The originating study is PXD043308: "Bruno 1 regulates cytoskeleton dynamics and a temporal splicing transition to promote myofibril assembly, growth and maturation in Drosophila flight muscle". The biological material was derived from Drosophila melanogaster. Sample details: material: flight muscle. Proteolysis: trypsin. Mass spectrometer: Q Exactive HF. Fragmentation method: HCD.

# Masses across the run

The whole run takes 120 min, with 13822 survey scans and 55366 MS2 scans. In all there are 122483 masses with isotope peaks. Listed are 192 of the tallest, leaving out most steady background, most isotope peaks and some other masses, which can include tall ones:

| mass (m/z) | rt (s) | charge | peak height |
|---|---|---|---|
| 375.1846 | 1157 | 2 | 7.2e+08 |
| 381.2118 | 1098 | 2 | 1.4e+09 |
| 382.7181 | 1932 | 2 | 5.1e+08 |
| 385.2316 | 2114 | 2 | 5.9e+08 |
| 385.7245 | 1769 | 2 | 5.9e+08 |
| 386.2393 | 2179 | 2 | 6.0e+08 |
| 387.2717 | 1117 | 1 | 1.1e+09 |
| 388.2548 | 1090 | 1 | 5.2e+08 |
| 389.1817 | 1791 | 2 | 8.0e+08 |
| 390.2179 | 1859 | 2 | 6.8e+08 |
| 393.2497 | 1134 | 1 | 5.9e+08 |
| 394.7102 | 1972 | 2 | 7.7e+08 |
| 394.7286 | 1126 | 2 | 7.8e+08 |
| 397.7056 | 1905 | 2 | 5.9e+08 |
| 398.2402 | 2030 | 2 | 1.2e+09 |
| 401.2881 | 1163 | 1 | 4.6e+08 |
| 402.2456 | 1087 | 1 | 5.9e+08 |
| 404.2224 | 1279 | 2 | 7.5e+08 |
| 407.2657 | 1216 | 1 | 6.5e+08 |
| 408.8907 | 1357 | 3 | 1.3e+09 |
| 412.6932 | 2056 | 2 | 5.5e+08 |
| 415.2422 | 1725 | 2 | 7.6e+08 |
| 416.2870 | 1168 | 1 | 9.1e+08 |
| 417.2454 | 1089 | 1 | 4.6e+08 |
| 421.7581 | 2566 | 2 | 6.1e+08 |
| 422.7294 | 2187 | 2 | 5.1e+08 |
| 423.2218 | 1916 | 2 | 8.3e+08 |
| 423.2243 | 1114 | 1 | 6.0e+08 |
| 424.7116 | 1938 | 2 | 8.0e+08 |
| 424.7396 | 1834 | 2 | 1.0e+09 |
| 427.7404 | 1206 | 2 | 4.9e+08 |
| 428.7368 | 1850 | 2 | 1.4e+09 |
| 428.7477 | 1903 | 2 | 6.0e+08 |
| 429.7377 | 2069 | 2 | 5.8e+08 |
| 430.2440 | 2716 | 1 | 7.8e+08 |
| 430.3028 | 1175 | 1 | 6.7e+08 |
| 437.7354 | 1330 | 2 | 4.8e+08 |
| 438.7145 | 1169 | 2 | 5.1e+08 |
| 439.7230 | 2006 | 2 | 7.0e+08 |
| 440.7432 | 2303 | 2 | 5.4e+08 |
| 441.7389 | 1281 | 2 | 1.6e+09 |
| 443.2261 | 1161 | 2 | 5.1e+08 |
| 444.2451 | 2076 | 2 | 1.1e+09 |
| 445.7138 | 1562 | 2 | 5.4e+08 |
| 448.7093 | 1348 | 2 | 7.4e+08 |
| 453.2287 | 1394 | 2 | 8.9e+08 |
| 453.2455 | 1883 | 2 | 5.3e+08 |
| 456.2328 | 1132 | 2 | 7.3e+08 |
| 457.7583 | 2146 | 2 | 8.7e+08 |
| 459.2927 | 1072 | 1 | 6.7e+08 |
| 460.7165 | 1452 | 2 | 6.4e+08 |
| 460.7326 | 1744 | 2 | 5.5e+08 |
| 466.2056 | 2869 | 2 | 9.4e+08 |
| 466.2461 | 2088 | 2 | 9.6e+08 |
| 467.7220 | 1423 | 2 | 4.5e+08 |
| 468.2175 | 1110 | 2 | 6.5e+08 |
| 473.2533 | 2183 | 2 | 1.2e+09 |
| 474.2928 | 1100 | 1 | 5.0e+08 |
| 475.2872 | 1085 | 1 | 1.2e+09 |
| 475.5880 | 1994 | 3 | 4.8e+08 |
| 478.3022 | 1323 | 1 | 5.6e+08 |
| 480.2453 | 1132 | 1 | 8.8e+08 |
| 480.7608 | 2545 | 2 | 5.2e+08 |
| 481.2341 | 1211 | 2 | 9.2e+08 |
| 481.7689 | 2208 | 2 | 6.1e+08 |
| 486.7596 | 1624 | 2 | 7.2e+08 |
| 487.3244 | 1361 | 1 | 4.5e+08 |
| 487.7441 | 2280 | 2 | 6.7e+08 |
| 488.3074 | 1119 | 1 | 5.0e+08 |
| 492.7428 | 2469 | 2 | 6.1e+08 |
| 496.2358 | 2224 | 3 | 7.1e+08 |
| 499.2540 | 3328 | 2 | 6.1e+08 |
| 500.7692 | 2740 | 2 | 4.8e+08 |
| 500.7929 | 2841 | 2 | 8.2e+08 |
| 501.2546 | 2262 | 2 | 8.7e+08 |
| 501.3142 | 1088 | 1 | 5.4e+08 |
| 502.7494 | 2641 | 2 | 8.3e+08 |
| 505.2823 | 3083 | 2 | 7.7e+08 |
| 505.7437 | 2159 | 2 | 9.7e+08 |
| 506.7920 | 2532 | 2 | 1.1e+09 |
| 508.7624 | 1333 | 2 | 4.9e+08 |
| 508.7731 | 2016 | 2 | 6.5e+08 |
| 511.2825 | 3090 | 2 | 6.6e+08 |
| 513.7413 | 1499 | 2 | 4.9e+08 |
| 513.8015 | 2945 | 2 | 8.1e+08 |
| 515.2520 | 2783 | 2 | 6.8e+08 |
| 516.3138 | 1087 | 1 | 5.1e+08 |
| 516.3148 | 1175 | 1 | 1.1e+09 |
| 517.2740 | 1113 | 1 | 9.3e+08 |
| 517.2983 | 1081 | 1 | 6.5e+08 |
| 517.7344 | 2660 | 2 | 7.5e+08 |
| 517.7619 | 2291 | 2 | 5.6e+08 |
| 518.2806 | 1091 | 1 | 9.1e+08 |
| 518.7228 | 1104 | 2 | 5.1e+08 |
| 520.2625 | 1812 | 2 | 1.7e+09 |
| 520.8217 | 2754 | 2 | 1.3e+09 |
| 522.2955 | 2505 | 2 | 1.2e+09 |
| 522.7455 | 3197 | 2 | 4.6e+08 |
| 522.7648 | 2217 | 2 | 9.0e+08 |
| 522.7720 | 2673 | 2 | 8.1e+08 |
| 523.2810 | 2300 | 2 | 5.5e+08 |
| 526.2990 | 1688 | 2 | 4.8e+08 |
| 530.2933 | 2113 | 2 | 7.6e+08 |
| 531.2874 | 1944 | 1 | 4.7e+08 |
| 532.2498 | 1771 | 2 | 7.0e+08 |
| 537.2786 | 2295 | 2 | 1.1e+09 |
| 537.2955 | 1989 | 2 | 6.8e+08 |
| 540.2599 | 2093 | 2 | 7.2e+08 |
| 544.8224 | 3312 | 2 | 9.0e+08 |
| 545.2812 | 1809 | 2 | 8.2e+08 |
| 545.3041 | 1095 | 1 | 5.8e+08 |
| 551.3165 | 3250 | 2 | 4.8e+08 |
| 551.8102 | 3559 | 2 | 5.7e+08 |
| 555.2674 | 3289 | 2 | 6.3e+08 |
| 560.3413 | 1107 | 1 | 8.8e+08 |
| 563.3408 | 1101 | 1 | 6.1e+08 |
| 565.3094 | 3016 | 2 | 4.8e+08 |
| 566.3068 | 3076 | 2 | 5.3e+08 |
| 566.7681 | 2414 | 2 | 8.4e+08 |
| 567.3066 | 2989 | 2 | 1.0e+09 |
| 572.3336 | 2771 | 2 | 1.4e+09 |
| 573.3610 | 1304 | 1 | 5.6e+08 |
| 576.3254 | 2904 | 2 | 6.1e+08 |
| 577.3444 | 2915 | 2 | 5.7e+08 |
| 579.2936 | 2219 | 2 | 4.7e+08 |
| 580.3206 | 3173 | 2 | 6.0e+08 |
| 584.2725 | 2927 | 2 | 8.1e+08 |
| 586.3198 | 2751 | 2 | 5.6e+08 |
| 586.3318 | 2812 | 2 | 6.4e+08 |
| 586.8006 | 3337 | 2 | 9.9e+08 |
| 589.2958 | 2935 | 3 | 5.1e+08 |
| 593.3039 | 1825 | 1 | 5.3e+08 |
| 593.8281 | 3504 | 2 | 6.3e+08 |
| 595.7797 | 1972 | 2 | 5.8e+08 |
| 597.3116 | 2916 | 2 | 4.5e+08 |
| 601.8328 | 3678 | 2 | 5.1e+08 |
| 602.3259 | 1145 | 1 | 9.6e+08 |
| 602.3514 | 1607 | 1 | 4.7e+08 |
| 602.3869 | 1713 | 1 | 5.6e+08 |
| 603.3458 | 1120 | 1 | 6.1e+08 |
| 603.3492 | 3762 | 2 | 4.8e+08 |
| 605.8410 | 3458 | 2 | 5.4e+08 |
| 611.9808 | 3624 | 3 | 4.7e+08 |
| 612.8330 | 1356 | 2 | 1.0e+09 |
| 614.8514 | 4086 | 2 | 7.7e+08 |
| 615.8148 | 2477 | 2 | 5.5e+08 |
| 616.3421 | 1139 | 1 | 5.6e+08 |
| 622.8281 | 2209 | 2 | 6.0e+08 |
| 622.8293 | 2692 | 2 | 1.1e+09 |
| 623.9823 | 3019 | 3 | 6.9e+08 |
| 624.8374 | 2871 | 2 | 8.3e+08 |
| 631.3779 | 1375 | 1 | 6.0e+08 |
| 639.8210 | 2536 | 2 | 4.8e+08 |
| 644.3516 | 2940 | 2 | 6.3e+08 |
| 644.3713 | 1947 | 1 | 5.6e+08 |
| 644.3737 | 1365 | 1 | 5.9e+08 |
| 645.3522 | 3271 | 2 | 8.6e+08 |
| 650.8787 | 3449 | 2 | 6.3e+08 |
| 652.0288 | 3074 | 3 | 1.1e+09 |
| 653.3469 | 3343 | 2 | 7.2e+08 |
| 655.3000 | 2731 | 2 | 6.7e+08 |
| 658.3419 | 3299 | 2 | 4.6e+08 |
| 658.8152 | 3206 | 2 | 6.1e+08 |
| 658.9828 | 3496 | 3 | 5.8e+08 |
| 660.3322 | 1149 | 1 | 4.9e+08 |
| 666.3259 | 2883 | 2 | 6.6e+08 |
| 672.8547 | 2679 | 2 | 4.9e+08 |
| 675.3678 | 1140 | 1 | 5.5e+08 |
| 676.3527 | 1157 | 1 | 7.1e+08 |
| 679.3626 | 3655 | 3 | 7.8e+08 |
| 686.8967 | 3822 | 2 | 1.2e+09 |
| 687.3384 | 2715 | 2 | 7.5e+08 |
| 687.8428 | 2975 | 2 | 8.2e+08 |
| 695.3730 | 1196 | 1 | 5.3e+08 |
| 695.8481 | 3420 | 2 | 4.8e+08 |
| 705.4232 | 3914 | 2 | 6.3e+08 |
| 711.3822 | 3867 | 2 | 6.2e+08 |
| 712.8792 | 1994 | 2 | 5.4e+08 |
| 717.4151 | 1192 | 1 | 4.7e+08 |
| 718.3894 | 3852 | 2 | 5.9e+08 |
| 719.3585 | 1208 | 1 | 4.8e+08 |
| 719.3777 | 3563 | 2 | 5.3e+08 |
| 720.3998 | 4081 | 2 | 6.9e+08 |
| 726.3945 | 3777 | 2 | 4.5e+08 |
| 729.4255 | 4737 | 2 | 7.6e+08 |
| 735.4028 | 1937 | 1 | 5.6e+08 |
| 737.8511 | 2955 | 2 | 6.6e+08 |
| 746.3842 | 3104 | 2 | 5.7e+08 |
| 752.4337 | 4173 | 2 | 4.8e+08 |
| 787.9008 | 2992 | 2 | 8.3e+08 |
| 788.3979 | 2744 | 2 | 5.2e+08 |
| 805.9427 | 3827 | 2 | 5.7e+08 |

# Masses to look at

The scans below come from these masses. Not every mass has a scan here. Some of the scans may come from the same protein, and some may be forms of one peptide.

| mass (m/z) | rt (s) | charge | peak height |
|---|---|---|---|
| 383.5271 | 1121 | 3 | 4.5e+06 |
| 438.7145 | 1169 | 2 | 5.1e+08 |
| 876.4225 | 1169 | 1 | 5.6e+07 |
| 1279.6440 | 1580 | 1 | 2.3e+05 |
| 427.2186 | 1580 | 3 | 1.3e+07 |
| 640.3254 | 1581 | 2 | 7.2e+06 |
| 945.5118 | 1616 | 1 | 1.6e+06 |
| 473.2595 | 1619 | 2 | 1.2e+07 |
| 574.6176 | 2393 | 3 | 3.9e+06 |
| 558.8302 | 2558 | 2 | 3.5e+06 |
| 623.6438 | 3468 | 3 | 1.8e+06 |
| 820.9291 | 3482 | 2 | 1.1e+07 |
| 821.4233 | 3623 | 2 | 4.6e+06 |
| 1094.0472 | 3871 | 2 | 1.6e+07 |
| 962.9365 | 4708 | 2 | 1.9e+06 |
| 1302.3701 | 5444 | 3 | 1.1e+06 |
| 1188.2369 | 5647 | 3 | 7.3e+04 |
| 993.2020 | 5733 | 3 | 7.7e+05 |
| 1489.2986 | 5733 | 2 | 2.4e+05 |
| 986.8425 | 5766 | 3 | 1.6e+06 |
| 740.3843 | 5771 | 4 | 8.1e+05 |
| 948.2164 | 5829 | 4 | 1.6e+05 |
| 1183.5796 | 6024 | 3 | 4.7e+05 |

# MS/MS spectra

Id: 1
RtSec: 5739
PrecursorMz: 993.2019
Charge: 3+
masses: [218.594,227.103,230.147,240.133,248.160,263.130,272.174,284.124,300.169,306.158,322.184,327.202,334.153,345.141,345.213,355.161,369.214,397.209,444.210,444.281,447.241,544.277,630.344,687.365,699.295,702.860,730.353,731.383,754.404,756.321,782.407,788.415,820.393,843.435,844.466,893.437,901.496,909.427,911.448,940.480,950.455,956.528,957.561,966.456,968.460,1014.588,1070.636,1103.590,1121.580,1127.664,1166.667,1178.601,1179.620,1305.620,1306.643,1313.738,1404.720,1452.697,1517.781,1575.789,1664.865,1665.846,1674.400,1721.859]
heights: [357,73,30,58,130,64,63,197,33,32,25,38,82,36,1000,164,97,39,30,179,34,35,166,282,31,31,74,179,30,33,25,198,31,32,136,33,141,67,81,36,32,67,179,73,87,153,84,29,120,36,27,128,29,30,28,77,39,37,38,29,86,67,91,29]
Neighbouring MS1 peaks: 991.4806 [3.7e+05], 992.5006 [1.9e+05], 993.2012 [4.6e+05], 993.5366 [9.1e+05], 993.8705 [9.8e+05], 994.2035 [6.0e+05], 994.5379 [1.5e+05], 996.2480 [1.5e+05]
Candidate: VLPAADGGTEPLPEGLFWLLLTGE(cam)VPTK - 90%
Annotation:
  227.10 internal EP
  230.15 y2-18
  240.13 internal PAA
  248.16 y2
  272.17 internal WL-28
  284.12 internal PEG
  300.17 internal WL
  306.16 internal FW-28
  327.20 y3-18
  334.15 internal FW
  345.14 internal TGE(cam)
  345.21 y3
  355.16 internal PAAD
  397.21 internal LPEG
  444.21 internal TGE(cam)V
  444.28 y4
  447.24 internal LFW
  544.28 internal PEGLF
  630.34 y5
  687.37 y6
  730.35 internal PEGLFW
  754.40 a9
  782.41 b9
  788.42 y7
  893.44 b10-18
  901.50 y8
  911.45 b10
  1014.59 y9
  1121.58 b12
  1127.66 y10
  1313.74 y11
  1517.78 b16
  1664.87 b17

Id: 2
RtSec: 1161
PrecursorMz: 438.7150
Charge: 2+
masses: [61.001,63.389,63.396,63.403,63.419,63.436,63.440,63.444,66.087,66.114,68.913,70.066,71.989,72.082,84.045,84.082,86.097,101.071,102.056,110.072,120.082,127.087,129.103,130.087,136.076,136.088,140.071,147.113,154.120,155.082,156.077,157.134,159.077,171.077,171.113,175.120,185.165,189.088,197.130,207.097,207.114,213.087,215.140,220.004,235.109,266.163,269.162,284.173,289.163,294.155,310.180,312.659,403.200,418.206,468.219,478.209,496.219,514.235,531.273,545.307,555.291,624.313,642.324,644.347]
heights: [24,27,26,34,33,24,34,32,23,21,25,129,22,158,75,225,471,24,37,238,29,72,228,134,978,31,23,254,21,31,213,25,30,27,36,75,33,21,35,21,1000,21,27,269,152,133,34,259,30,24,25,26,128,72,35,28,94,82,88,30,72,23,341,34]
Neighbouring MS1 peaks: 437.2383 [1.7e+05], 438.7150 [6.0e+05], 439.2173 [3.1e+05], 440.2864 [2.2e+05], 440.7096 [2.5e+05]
Candidate: AYSDGVHK - 95%
Annotation:
  72.08 immonium V
  84.08 immonium K-17
  110.07 immonium H
  129.10 y1-18
  130.09 y1-17
  136.08 immonium Y
  147.11 y1
  207.11 a2
  235.11 b2
  266.16 y2-18
  284.17 y2
  312.66 y6-18^2
  403.20 y7^2
  555.29 y5
  624.31 y6-18
  642.32 y6

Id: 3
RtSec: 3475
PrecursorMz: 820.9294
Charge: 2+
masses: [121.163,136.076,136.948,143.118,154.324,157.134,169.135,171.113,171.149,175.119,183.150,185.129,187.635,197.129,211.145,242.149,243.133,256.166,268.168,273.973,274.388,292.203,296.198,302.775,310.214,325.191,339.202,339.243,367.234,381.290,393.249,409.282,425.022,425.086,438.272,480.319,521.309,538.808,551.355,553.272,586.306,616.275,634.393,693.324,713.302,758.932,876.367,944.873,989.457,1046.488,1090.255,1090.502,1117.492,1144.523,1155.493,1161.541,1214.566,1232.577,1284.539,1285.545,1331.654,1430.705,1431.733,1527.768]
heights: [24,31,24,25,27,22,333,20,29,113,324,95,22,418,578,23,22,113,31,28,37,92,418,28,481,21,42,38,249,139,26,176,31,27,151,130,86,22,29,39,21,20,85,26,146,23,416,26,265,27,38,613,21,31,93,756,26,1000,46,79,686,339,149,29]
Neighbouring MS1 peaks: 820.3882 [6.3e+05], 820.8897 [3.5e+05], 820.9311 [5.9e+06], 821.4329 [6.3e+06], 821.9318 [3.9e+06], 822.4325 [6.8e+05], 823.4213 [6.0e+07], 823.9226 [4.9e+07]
Candidate: LPVVAATIYC(cam)NTYR - 99%
Annotation:
  136.08 immonium Y
  143.12 internal VA-28
  169.14 internal PV-28
  171.11 internal VA
  175.12 y1
  183.15 a2
  197.13 internal PV
  211.15 b2
  242.15 internal VAA
  292.20 b3-18
  296.20 internal PVV
  310.21 b3
  367.23 internal PVVA
  381.29 a4
  409.28 b4
  438.27 internal PVVAA
  480.32 b5
  551.36 b6
  553.27 y4
  634.39 b7-18
  713.30 y5
  876.37 y6
  989.46 y7
  1090.50 y8
  1144.52 y9-17
  1161.54 y9
  1214.57 y10-18
  1232.58 y10
  1331.65 y11
  1430.71 y12
  1527.77 y13

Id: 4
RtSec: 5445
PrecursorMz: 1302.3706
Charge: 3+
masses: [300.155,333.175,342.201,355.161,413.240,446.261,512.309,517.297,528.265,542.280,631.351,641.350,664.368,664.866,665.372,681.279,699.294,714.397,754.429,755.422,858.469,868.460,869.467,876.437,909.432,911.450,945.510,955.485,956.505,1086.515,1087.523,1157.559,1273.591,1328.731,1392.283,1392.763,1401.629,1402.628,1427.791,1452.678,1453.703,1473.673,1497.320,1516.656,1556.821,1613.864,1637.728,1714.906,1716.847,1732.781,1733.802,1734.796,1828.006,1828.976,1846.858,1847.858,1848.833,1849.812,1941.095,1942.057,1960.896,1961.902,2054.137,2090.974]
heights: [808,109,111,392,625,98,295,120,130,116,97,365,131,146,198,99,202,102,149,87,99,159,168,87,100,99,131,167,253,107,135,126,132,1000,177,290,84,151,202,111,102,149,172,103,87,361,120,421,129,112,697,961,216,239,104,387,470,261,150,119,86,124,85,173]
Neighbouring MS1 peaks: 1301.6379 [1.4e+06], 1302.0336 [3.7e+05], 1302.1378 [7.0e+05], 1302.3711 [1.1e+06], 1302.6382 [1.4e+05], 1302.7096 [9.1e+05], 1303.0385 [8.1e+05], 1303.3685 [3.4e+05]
Candidate: VLPAADGGTEPLPEGLFWLLLTGEVPTK(cm)SQVQQLSR - 30%
Annotation:
  631.35 y5
  858.47 y7
  911.45 b10
  945.51 y8
  1392.76 y24^2
  1828.98 y16
  1942.06 y17

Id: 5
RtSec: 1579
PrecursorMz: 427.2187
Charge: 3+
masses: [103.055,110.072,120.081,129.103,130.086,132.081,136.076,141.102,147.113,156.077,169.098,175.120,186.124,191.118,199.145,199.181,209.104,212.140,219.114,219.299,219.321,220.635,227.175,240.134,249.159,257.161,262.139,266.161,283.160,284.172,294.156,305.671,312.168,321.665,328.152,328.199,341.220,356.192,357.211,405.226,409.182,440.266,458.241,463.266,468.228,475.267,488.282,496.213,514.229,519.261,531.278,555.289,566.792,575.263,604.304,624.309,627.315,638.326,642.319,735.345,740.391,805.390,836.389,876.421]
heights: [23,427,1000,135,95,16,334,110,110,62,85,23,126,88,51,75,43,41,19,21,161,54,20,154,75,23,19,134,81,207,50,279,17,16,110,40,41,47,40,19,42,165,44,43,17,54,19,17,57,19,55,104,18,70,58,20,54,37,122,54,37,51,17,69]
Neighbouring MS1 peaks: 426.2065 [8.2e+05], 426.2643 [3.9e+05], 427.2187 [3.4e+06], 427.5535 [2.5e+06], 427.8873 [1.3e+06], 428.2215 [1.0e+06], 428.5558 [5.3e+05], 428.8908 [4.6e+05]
Compared with scan 2, the neutral mass is about 403.22 Da heavier. The peaks in common include that scan's y1, y2, y5 and y6. Shifted by that mass: scan 2's b2 to 638.33 (b5 here).
Candidate: FAK(cam)AYSDGVHK - 90%
Annotation:
  110.07 immonium H
  120.08 immonium F
  129.10 y1-18
  130.09 y1-17
  136.08 immonium Y
  147.11 y1
  191.12 a2
  219.11 b2
  220.64 y4^2
  257.16 internal AK(cam)
  266.16 y2-18
  284.17 y2
  294.16 internal GVH
  321.67 y6^2
  328.20 internal AK(cam)A
  409.18 internal DGVH
  440.27 y4
  458.24 b4-17
  475.27 b4
  531.28 y9^2
  555.29 y5
  566.79 y10^2
  624.31 y6-18
  638.33 b5
  642.32 y6
  805.39 y7
  876.42 y8

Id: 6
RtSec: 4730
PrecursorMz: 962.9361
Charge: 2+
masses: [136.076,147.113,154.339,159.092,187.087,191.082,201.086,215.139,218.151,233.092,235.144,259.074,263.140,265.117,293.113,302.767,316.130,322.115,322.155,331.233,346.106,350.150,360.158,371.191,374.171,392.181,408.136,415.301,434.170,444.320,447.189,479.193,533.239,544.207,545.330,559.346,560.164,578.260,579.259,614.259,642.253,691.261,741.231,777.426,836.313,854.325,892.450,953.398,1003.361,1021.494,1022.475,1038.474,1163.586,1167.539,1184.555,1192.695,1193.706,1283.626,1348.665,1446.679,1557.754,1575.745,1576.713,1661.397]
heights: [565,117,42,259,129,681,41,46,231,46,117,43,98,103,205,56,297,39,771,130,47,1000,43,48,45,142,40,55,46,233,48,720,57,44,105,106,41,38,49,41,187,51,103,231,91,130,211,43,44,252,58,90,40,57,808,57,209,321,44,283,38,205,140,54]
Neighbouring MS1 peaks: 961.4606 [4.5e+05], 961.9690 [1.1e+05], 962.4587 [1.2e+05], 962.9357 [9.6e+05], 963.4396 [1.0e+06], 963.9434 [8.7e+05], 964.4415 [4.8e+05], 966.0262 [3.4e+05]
Candidate: YWEYVYEDSMDLIAK - 99%
Annotation:
  136.08 immonium Y
  147.11 y1
  159.09 immonium W
  218.15 y2
  235.14 internal YV-28
  263.14 internal YV
  265.12 internal EY-28
  293.11 internal EY
  316.13 internal WE
  322.16 a2
  331.23 y3
  350.15 b2
  360.16 internal MDL
  374.17 internal EYV-18
  392.18 internal EYV
  444.32 y4
  447.19 internal SMDL
  479.19 b3
  559.35 y5
  578.26 internal WEYV
  614.26 a4
  642.25 b4
  777.43 y7
  892.45 y8
  1021.49 y9
  1167.54 y10-17
  1184.56 y10
  1283.63 y11
  1446.68 y12
  1575.75 y13

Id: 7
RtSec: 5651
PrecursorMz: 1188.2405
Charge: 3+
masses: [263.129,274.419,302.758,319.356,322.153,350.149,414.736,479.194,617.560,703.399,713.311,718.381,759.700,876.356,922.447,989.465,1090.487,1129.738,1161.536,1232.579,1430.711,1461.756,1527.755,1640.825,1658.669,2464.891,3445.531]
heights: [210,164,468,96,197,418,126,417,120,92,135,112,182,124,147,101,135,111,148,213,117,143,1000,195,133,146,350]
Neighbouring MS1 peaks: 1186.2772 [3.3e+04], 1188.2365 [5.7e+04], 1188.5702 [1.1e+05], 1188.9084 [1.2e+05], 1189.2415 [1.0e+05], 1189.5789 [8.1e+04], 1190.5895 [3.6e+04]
Compared with scan 3, this peptide measures about 1921.86 Da heavier. The peaks in common include that scan's y5, y6, y7, y8, y9, y10, y12 and y13.
Candidate: YWEYVYEDSM(ox)DLIAKLPVVAATIYC(cam)NTYR - 90%
Annotation:
  322.15 a2
  350.15 b2
  479.19 b3
  713.31 y5
  876.36 y6
  989.47 y7
  1090.49 y8
  1161.54 y9
  1232.58 y10
  1430.71 y12
  1527.76 y13
  1640.83 y14

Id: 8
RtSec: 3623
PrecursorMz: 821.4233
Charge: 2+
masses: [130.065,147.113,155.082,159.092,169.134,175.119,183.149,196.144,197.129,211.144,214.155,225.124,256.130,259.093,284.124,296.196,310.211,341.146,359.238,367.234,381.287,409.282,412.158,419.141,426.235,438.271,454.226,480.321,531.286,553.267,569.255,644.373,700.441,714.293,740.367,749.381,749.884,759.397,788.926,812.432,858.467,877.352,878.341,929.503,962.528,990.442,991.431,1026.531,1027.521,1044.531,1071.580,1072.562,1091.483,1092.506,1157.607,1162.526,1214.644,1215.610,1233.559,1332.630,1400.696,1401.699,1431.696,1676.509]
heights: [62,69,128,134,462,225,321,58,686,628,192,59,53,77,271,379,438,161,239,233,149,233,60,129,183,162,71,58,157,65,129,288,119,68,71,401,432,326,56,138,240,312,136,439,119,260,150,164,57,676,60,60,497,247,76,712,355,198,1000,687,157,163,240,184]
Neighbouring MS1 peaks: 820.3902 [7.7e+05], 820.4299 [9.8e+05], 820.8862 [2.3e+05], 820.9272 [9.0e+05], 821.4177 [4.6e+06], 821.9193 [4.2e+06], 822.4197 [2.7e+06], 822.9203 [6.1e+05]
Against scan 3, this peptide measures about 0.99 Da heavier. Shared peaks include that scan's b2, b3, b4, b5 and y1. Moved by the same mass: scan 3's y5 to 714.29, y6 to 877.35, y7 to 990.44, y8 to 1091.48, y9 to 1162.53.
Candidate: LPVVAATIYC(cam)N(deam)TYR - 90%
Annotation:
  175.12 y1
  183.15 a2
  211.14 b2
  296.20 internal PVV
  310.21 b3
  367.23 internal PVVA
  381.29 a4
  409.28 b4
  438.27 internal PVVAA
  480.32 b5
  714.29 y5
  877.35 y6
  990.44 y7
  1091.48 y8
  1162.53 y9
  1233.56 y10
  1332.63 y11
  1431.70 y12

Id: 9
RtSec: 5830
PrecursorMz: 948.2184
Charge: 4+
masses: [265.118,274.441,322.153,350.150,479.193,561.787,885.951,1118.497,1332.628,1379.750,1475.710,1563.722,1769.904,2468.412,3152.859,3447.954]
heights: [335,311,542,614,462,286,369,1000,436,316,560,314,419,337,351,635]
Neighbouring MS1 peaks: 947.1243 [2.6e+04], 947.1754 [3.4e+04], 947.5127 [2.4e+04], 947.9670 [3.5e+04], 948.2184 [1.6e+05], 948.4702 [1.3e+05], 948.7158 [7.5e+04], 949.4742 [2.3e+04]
Candidate: YWEYVYEDSMDLIAKLPVVAATIYC(cam)NTYRGGK selected as M+1 - 60%
Annotation:
  265.12 internal TY
  322.15 a2
  350.15 b2
  479.19 b3
  1118.50 y9
  1332.63 y11
  1769.90 y16

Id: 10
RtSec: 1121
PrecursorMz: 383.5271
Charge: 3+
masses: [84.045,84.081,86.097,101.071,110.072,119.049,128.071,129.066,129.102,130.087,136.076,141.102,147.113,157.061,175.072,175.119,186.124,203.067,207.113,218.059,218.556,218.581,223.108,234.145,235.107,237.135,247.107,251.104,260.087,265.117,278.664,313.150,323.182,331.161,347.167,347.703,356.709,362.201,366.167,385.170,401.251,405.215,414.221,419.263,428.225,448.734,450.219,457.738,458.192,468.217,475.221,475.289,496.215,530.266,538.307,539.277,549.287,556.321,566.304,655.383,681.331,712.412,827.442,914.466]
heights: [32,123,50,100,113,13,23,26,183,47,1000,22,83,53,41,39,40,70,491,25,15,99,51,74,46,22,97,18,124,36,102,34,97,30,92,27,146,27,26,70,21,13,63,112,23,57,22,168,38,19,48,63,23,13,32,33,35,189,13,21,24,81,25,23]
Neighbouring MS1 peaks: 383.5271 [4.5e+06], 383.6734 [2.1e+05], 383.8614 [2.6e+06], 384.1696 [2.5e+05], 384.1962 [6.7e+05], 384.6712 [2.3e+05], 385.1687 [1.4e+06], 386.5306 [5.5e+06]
Relative to scan 2, the neutral mass is about 272.14 Da heavier. Recurring here: scan 2's b2 and y1. Shifted by that mass, divided by the ion's charge: scan 2's y2 to 556.32 (y4 here), y5 to 827.44 (y7 here), y6 to 914.47 (y8 here), y7^2 to 539.28 (y9^2 here).
Candidate: AYSDGVHK(cam)SK - 90%
Annotation:
  84.08 immonium K-17
  110.07 immonium H
  129.10 y1-18
  130.09 y1-17
  136.08 immonium Y
  147.11 y1
  175.07 internal SD-28
  203.07 internal SD
  207.11 a2
  223.11 internal YS-28
  234.15 y2
  235.11 b2
  237.14 internal VH
  251.10 internal YS
  260.09 internal SDG
  278.66 y4^2
  323.18 internal HK(cam)
  347.70 y6-18^2
  356.71 y6^2
  401.25 y3-18
  405.22 y7-18^2
  414.22 y7^2
  419.26 y3
  448.73 y8-18^2
  457.74 y8^2
  530.27 y9-18^2
  538.31 y4-18
  539.28 y9^2
  556.32 y4
  655.38 y5
  712.41 y6
  827.44 y7
  914.47 y8

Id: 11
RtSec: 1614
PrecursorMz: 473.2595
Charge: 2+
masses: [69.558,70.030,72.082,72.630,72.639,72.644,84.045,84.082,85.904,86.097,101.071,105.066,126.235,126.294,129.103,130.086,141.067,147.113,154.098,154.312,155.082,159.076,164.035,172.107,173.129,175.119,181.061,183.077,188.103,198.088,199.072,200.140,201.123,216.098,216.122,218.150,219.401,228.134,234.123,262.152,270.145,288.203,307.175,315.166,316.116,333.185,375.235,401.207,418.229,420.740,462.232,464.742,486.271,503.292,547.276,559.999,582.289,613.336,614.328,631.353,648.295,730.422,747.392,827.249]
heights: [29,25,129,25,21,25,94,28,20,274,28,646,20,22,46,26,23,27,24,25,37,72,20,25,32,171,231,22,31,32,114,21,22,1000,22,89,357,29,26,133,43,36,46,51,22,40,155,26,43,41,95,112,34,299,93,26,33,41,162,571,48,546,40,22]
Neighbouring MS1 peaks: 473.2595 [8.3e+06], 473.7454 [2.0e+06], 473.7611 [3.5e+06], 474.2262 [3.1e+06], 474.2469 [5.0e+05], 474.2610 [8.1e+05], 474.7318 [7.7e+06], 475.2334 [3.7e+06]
Candidate: SQVQQLSR - 99%
Annotation:
  72.08 immonium V
  84.05 immonium Q-17
  86.10 immonium L/I
  101.07 immonium Q
  173.13 internal LS-28
  175.12 y1
  188.10 a2
  198.09 b2-18
  199.07 b2-17
  200.14 internal QV-28
  201.12 internal LS
  216.10 b2
  228.13 internal QV
  262.15 y2
  307.18 y5-18^2
  315.17 b3
  375.24 y3
  420.74 y7-18^2
  464.74 precursor-17^2
  486.27 y4-17
  503.29 y4
  613.34 y5-18
  614.33 y5-17
  631.35 y5
  730.42 y6

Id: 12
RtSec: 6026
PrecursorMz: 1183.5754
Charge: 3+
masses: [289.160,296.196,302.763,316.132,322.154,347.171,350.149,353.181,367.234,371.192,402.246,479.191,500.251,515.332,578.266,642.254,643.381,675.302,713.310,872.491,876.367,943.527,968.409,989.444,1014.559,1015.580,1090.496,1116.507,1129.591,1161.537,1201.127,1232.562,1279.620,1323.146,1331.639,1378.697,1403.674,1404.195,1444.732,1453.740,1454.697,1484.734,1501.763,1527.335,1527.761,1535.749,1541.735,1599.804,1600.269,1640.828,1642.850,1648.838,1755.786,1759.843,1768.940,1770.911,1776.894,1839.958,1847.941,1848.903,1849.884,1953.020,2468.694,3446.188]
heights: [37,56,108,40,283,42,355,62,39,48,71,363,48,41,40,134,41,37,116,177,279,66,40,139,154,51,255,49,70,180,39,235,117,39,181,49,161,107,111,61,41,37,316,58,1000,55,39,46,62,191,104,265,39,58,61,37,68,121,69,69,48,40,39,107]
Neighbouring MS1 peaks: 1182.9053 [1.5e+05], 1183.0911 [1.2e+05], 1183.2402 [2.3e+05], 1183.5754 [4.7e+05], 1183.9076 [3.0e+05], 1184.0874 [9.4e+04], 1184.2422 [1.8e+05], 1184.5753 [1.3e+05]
Candidate: YWEYVYEDSMDLIAKLPVVAATIYC(cam)NTYR selected as M+2 - 99%
Annotation:
  296.20 internal PVV
  322.15 a2
  350.15 b2
  367.23 internal PVVA
  479.19 b3
  642.25 b4
  713.31 y5
  876.37 y6
  989.44 y7
  1090.50 y8
  1161.54 y9
  1232.56 y10
  1279.62 b22^2
  1331.64 y11
  1403.67 y24^2
  1444.73 y25-17^2
  1527.76 y13
  1640.83 y14
  1768.94 y15
  1839.96 y16

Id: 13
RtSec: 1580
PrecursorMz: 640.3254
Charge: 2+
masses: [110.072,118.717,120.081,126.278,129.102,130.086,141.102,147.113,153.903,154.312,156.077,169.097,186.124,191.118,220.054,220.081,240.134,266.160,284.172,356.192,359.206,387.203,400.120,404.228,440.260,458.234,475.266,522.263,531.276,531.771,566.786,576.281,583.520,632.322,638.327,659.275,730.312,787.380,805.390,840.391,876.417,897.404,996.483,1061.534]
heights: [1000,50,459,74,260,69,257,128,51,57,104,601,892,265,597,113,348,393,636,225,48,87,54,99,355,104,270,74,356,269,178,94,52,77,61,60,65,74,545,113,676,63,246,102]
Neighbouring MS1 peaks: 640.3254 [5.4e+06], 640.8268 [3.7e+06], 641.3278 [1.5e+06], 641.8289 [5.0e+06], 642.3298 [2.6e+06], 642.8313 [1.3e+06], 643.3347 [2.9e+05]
The same neutral mass as scan 5, in a different charge state and at about the same time. Recurring here: scan 5's b5, y1, y2, y4, y7, y8, y9^2 and y10^2.
Candidate: FAK(cam)AYSDGVHK - 90%
Annotation:
  110.07 immonium H
  120.08 immonium F
  129.10 y1-18
  130.09 y1-17
  147.11 y1
  191.12 a2
  266.16 y2-18
  284.17 y2
  387.20 b3-17
  404.23 b3
  440.26 y4
  458.23 b4-17
  475.27 b4
  522.26 y9-18^2
  531.28 y9^2
  566.79 y10^2
  638.33 b5
  787.38 y7-18
  805.39 y7
  840.39 b7
  876.42 y8
  897.40 b8
  996.48 b9
  1061.53 y9

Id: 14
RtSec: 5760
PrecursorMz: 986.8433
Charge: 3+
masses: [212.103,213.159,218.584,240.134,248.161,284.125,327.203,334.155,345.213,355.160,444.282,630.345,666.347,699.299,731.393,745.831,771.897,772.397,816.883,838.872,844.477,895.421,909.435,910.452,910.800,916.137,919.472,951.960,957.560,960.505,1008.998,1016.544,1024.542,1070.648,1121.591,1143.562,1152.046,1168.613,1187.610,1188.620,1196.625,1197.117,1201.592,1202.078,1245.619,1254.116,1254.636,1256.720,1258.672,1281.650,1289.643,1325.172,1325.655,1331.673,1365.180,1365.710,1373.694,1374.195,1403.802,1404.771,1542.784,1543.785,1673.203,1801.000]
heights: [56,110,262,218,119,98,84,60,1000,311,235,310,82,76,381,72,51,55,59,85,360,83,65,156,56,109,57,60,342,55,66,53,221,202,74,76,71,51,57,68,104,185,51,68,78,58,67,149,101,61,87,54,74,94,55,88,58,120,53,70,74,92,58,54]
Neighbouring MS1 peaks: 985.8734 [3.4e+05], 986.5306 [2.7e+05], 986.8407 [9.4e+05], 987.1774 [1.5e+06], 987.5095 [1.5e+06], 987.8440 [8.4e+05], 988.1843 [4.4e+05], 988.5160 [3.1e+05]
Against scan 1, the neutral mass is about 19.08 Da lighter. Recurring here: that scan's b12, y2, y3 and y4.
Candidate: VLPAADGGTEPLPEGLFWLLLTGEVPTK with a calcium ion in place of two protons (+37.947 Da); the site is not settled - 90%
Annotation:
  213.16 b2
  240.13 internal PAA
  248.16 y2
  327.20 y3-18
  334.16 internal FW
  345.21 y3
  355.16 internal PAAD
  444.28 y4
  630.35 y6
  731.39 y7
  844.48 y8
  919.47 y16^2
  957.56 y9
  1024.54 y18^2
  1070.65 y10
  1121.59 b12
  1187.61 y22-18^2
  1245.62 y23-17^2
  1254.12 y23^2
  1256.72 y11
  1289.64 y24^2
  1325.17 y25^2
  1365.18 y26-17^2
  1373.69 y26^2
  1374.20 y26^2 iso1
  1403.80 y12

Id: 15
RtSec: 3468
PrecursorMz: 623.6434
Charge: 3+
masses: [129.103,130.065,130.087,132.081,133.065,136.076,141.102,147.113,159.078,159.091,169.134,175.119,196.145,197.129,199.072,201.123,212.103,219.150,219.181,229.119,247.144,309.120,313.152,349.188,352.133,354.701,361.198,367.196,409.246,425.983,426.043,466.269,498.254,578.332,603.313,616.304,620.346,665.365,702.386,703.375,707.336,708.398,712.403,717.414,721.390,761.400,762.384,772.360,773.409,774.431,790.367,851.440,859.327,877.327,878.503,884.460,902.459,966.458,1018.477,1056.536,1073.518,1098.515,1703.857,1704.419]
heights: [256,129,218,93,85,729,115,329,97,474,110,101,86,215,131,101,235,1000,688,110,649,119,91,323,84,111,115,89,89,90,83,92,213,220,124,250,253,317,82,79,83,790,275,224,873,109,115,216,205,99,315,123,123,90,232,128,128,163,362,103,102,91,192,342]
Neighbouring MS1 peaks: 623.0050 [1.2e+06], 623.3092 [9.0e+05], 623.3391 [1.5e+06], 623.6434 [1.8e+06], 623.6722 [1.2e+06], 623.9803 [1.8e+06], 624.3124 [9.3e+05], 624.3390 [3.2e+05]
Candidate: GSRSIDSSLDWSANFVK - 99%
Annotation:
  129.10 y1-18
  130.09 y1-17
  147.11 y1
  159.09 immonium W
  197.13 y3^2
  578.33 y5
  616.30 b6
  665.37 y6
  772.36 b8-18
  790.37 b8
  851.44 y7
  966.46 y8
  1018.48 b10

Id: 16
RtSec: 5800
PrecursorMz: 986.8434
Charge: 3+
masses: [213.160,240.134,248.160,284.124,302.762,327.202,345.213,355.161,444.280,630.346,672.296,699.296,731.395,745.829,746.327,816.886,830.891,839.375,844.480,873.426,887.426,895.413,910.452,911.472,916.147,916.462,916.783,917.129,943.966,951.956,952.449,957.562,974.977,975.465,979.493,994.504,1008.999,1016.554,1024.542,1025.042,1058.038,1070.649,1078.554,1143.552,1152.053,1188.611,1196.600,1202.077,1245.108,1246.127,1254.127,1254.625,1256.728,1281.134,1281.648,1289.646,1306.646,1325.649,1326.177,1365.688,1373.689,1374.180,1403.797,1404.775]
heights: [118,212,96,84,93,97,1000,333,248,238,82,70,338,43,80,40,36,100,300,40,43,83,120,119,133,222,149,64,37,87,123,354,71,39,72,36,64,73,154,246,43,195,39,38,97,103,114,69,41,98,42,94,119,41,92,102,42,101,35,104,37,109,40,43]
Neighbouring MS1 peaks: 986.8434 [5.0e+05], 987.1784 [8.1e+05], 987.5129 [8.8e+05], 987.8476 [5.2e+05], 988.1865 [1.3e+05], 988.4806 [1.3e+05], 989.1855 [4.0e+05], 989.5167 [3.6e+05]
The same precursor as scan 14. Recurring here: that scan's y9, y10, y11, y12, y18^2, y23^2, y24^2 and y26^2.
Candidate: VLPAADGGTEPLPEGLFWLLLTGEVPTK with a calcium ion in place of two protons (+37.947 Da) (unlocalised) - 90%
Annotation:
  213.16 b2
  240.13 internal PAA
  248.16 y2
  327.20 y3-18
  345.21 y3
  355.16 internal PAAD
  444.28 y4
  630.35 y6
  731.40 y7
  844.48 y8
  957.56 y9
  1024.54 y18^2
  1025.04 y18^2 iso1
  1070.65 y10
  1196.60 y22^2
  1245.11 y23-18^2
  1254.13 y23^2
  1254.63 y23^2 iso1
  1256.73 y11
  1281.13 y24-17^2
  1289.65 y24^2
  1373.69 y26^2
  1374.18 y26^2 iso1
  1403.80 y12

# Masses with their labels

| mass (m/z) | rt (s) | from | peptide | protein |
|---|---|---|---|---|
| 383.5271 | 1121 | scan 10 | AYSDGVHK(cam)SK | Cs1 |
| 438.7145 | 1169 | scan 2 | AYSDGVHK | Cs1 |
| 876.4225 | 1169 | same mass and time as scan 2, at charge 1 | AYSDGVHK | Cs1 |
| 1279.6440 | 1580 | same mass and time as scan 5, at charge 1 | FAK(cam)AYSDGVHK | Cs1 |
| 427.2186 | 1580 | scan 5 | FAK(cam)AYSDGVHK | Cs1 |
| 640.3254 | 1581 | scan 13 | FAK(cam)AYSDGVHK | Cs1 |
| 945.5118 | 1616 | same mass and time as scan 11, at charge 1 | SQVQQLSR | Cs1 |
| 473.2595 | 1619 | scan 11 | SQVQQLSR | Cs1 |
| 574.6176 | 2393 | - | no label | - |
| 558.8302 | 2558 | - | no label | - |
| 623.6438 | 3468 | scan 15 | GSRSIDSSLDWSANFVK | Cs1 |
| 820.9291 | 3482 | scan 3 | LPVVAATIYC(cam)NTYR | Cs1 |
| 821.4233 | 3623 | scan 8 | LPVVAATIYC(cam)N(deam)TYR | Cs1 |
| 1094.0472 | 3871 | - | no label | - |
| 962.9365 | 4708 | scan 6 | YWEYVYEDSMDLIAK | Cs1 |
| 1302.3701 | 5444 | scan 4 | VLPAADGGTEPLPEGLFWLLLTGEVPTK(cm)SQVQQLSR (only a guess) | Cs1, if the peptide is right |
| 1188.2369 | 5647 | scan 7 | YWEYVYEDSM(ox)DLIAKLPVVAATIYC(cam)NTYR | Cs1 |
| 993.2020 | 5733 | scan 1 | VLPAADGGTEPLPEGLFWLLLTGE(cam)VPTK | Cs1 |
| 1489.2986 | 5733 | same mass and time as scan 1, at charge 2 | VLPAADGGTEPLPEGLFWLLLTGE(cam)VPTK | Cs1 |
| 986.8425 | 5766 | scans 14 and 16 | VLPAADGGTEPLPEGLFWLLLTGEVPTK, carrying a calcium ion in place of two protons (+37.947 Da) at an undetermined site | Cs1 |
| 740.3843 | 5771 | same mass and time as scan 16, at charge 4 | VLPAADGGTEPLPEGLFWLLLTGEVPTK with a calcium ion in place of two protons (+37.947 Da); the site is not settled | Cs1 |
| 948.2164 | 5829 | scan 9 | YWEYVYEDSMDLIAKLPVVAATIYC(cam)NTYRGGK selected as M+1 (uncertain) | Cs1, if the peptide is right |
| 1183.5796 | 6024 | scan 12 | YWEYVYEDSMDLIAKLPVVAATIYC(cam)NTYR selected as M+2 | Cs1 |

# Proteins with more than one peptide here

- Scans 1, 2, 3, 5, 6, 7, 8, 10, 11, 12, 13, 14, 15 and 16: 9 peptides of Probable citrate synthase, mitochondrial (Cs1, Q9W401). These scans cover residues 105-140, 182-223 and 227-243 of its 464 residues. Scans 4 and 9 may belong here too.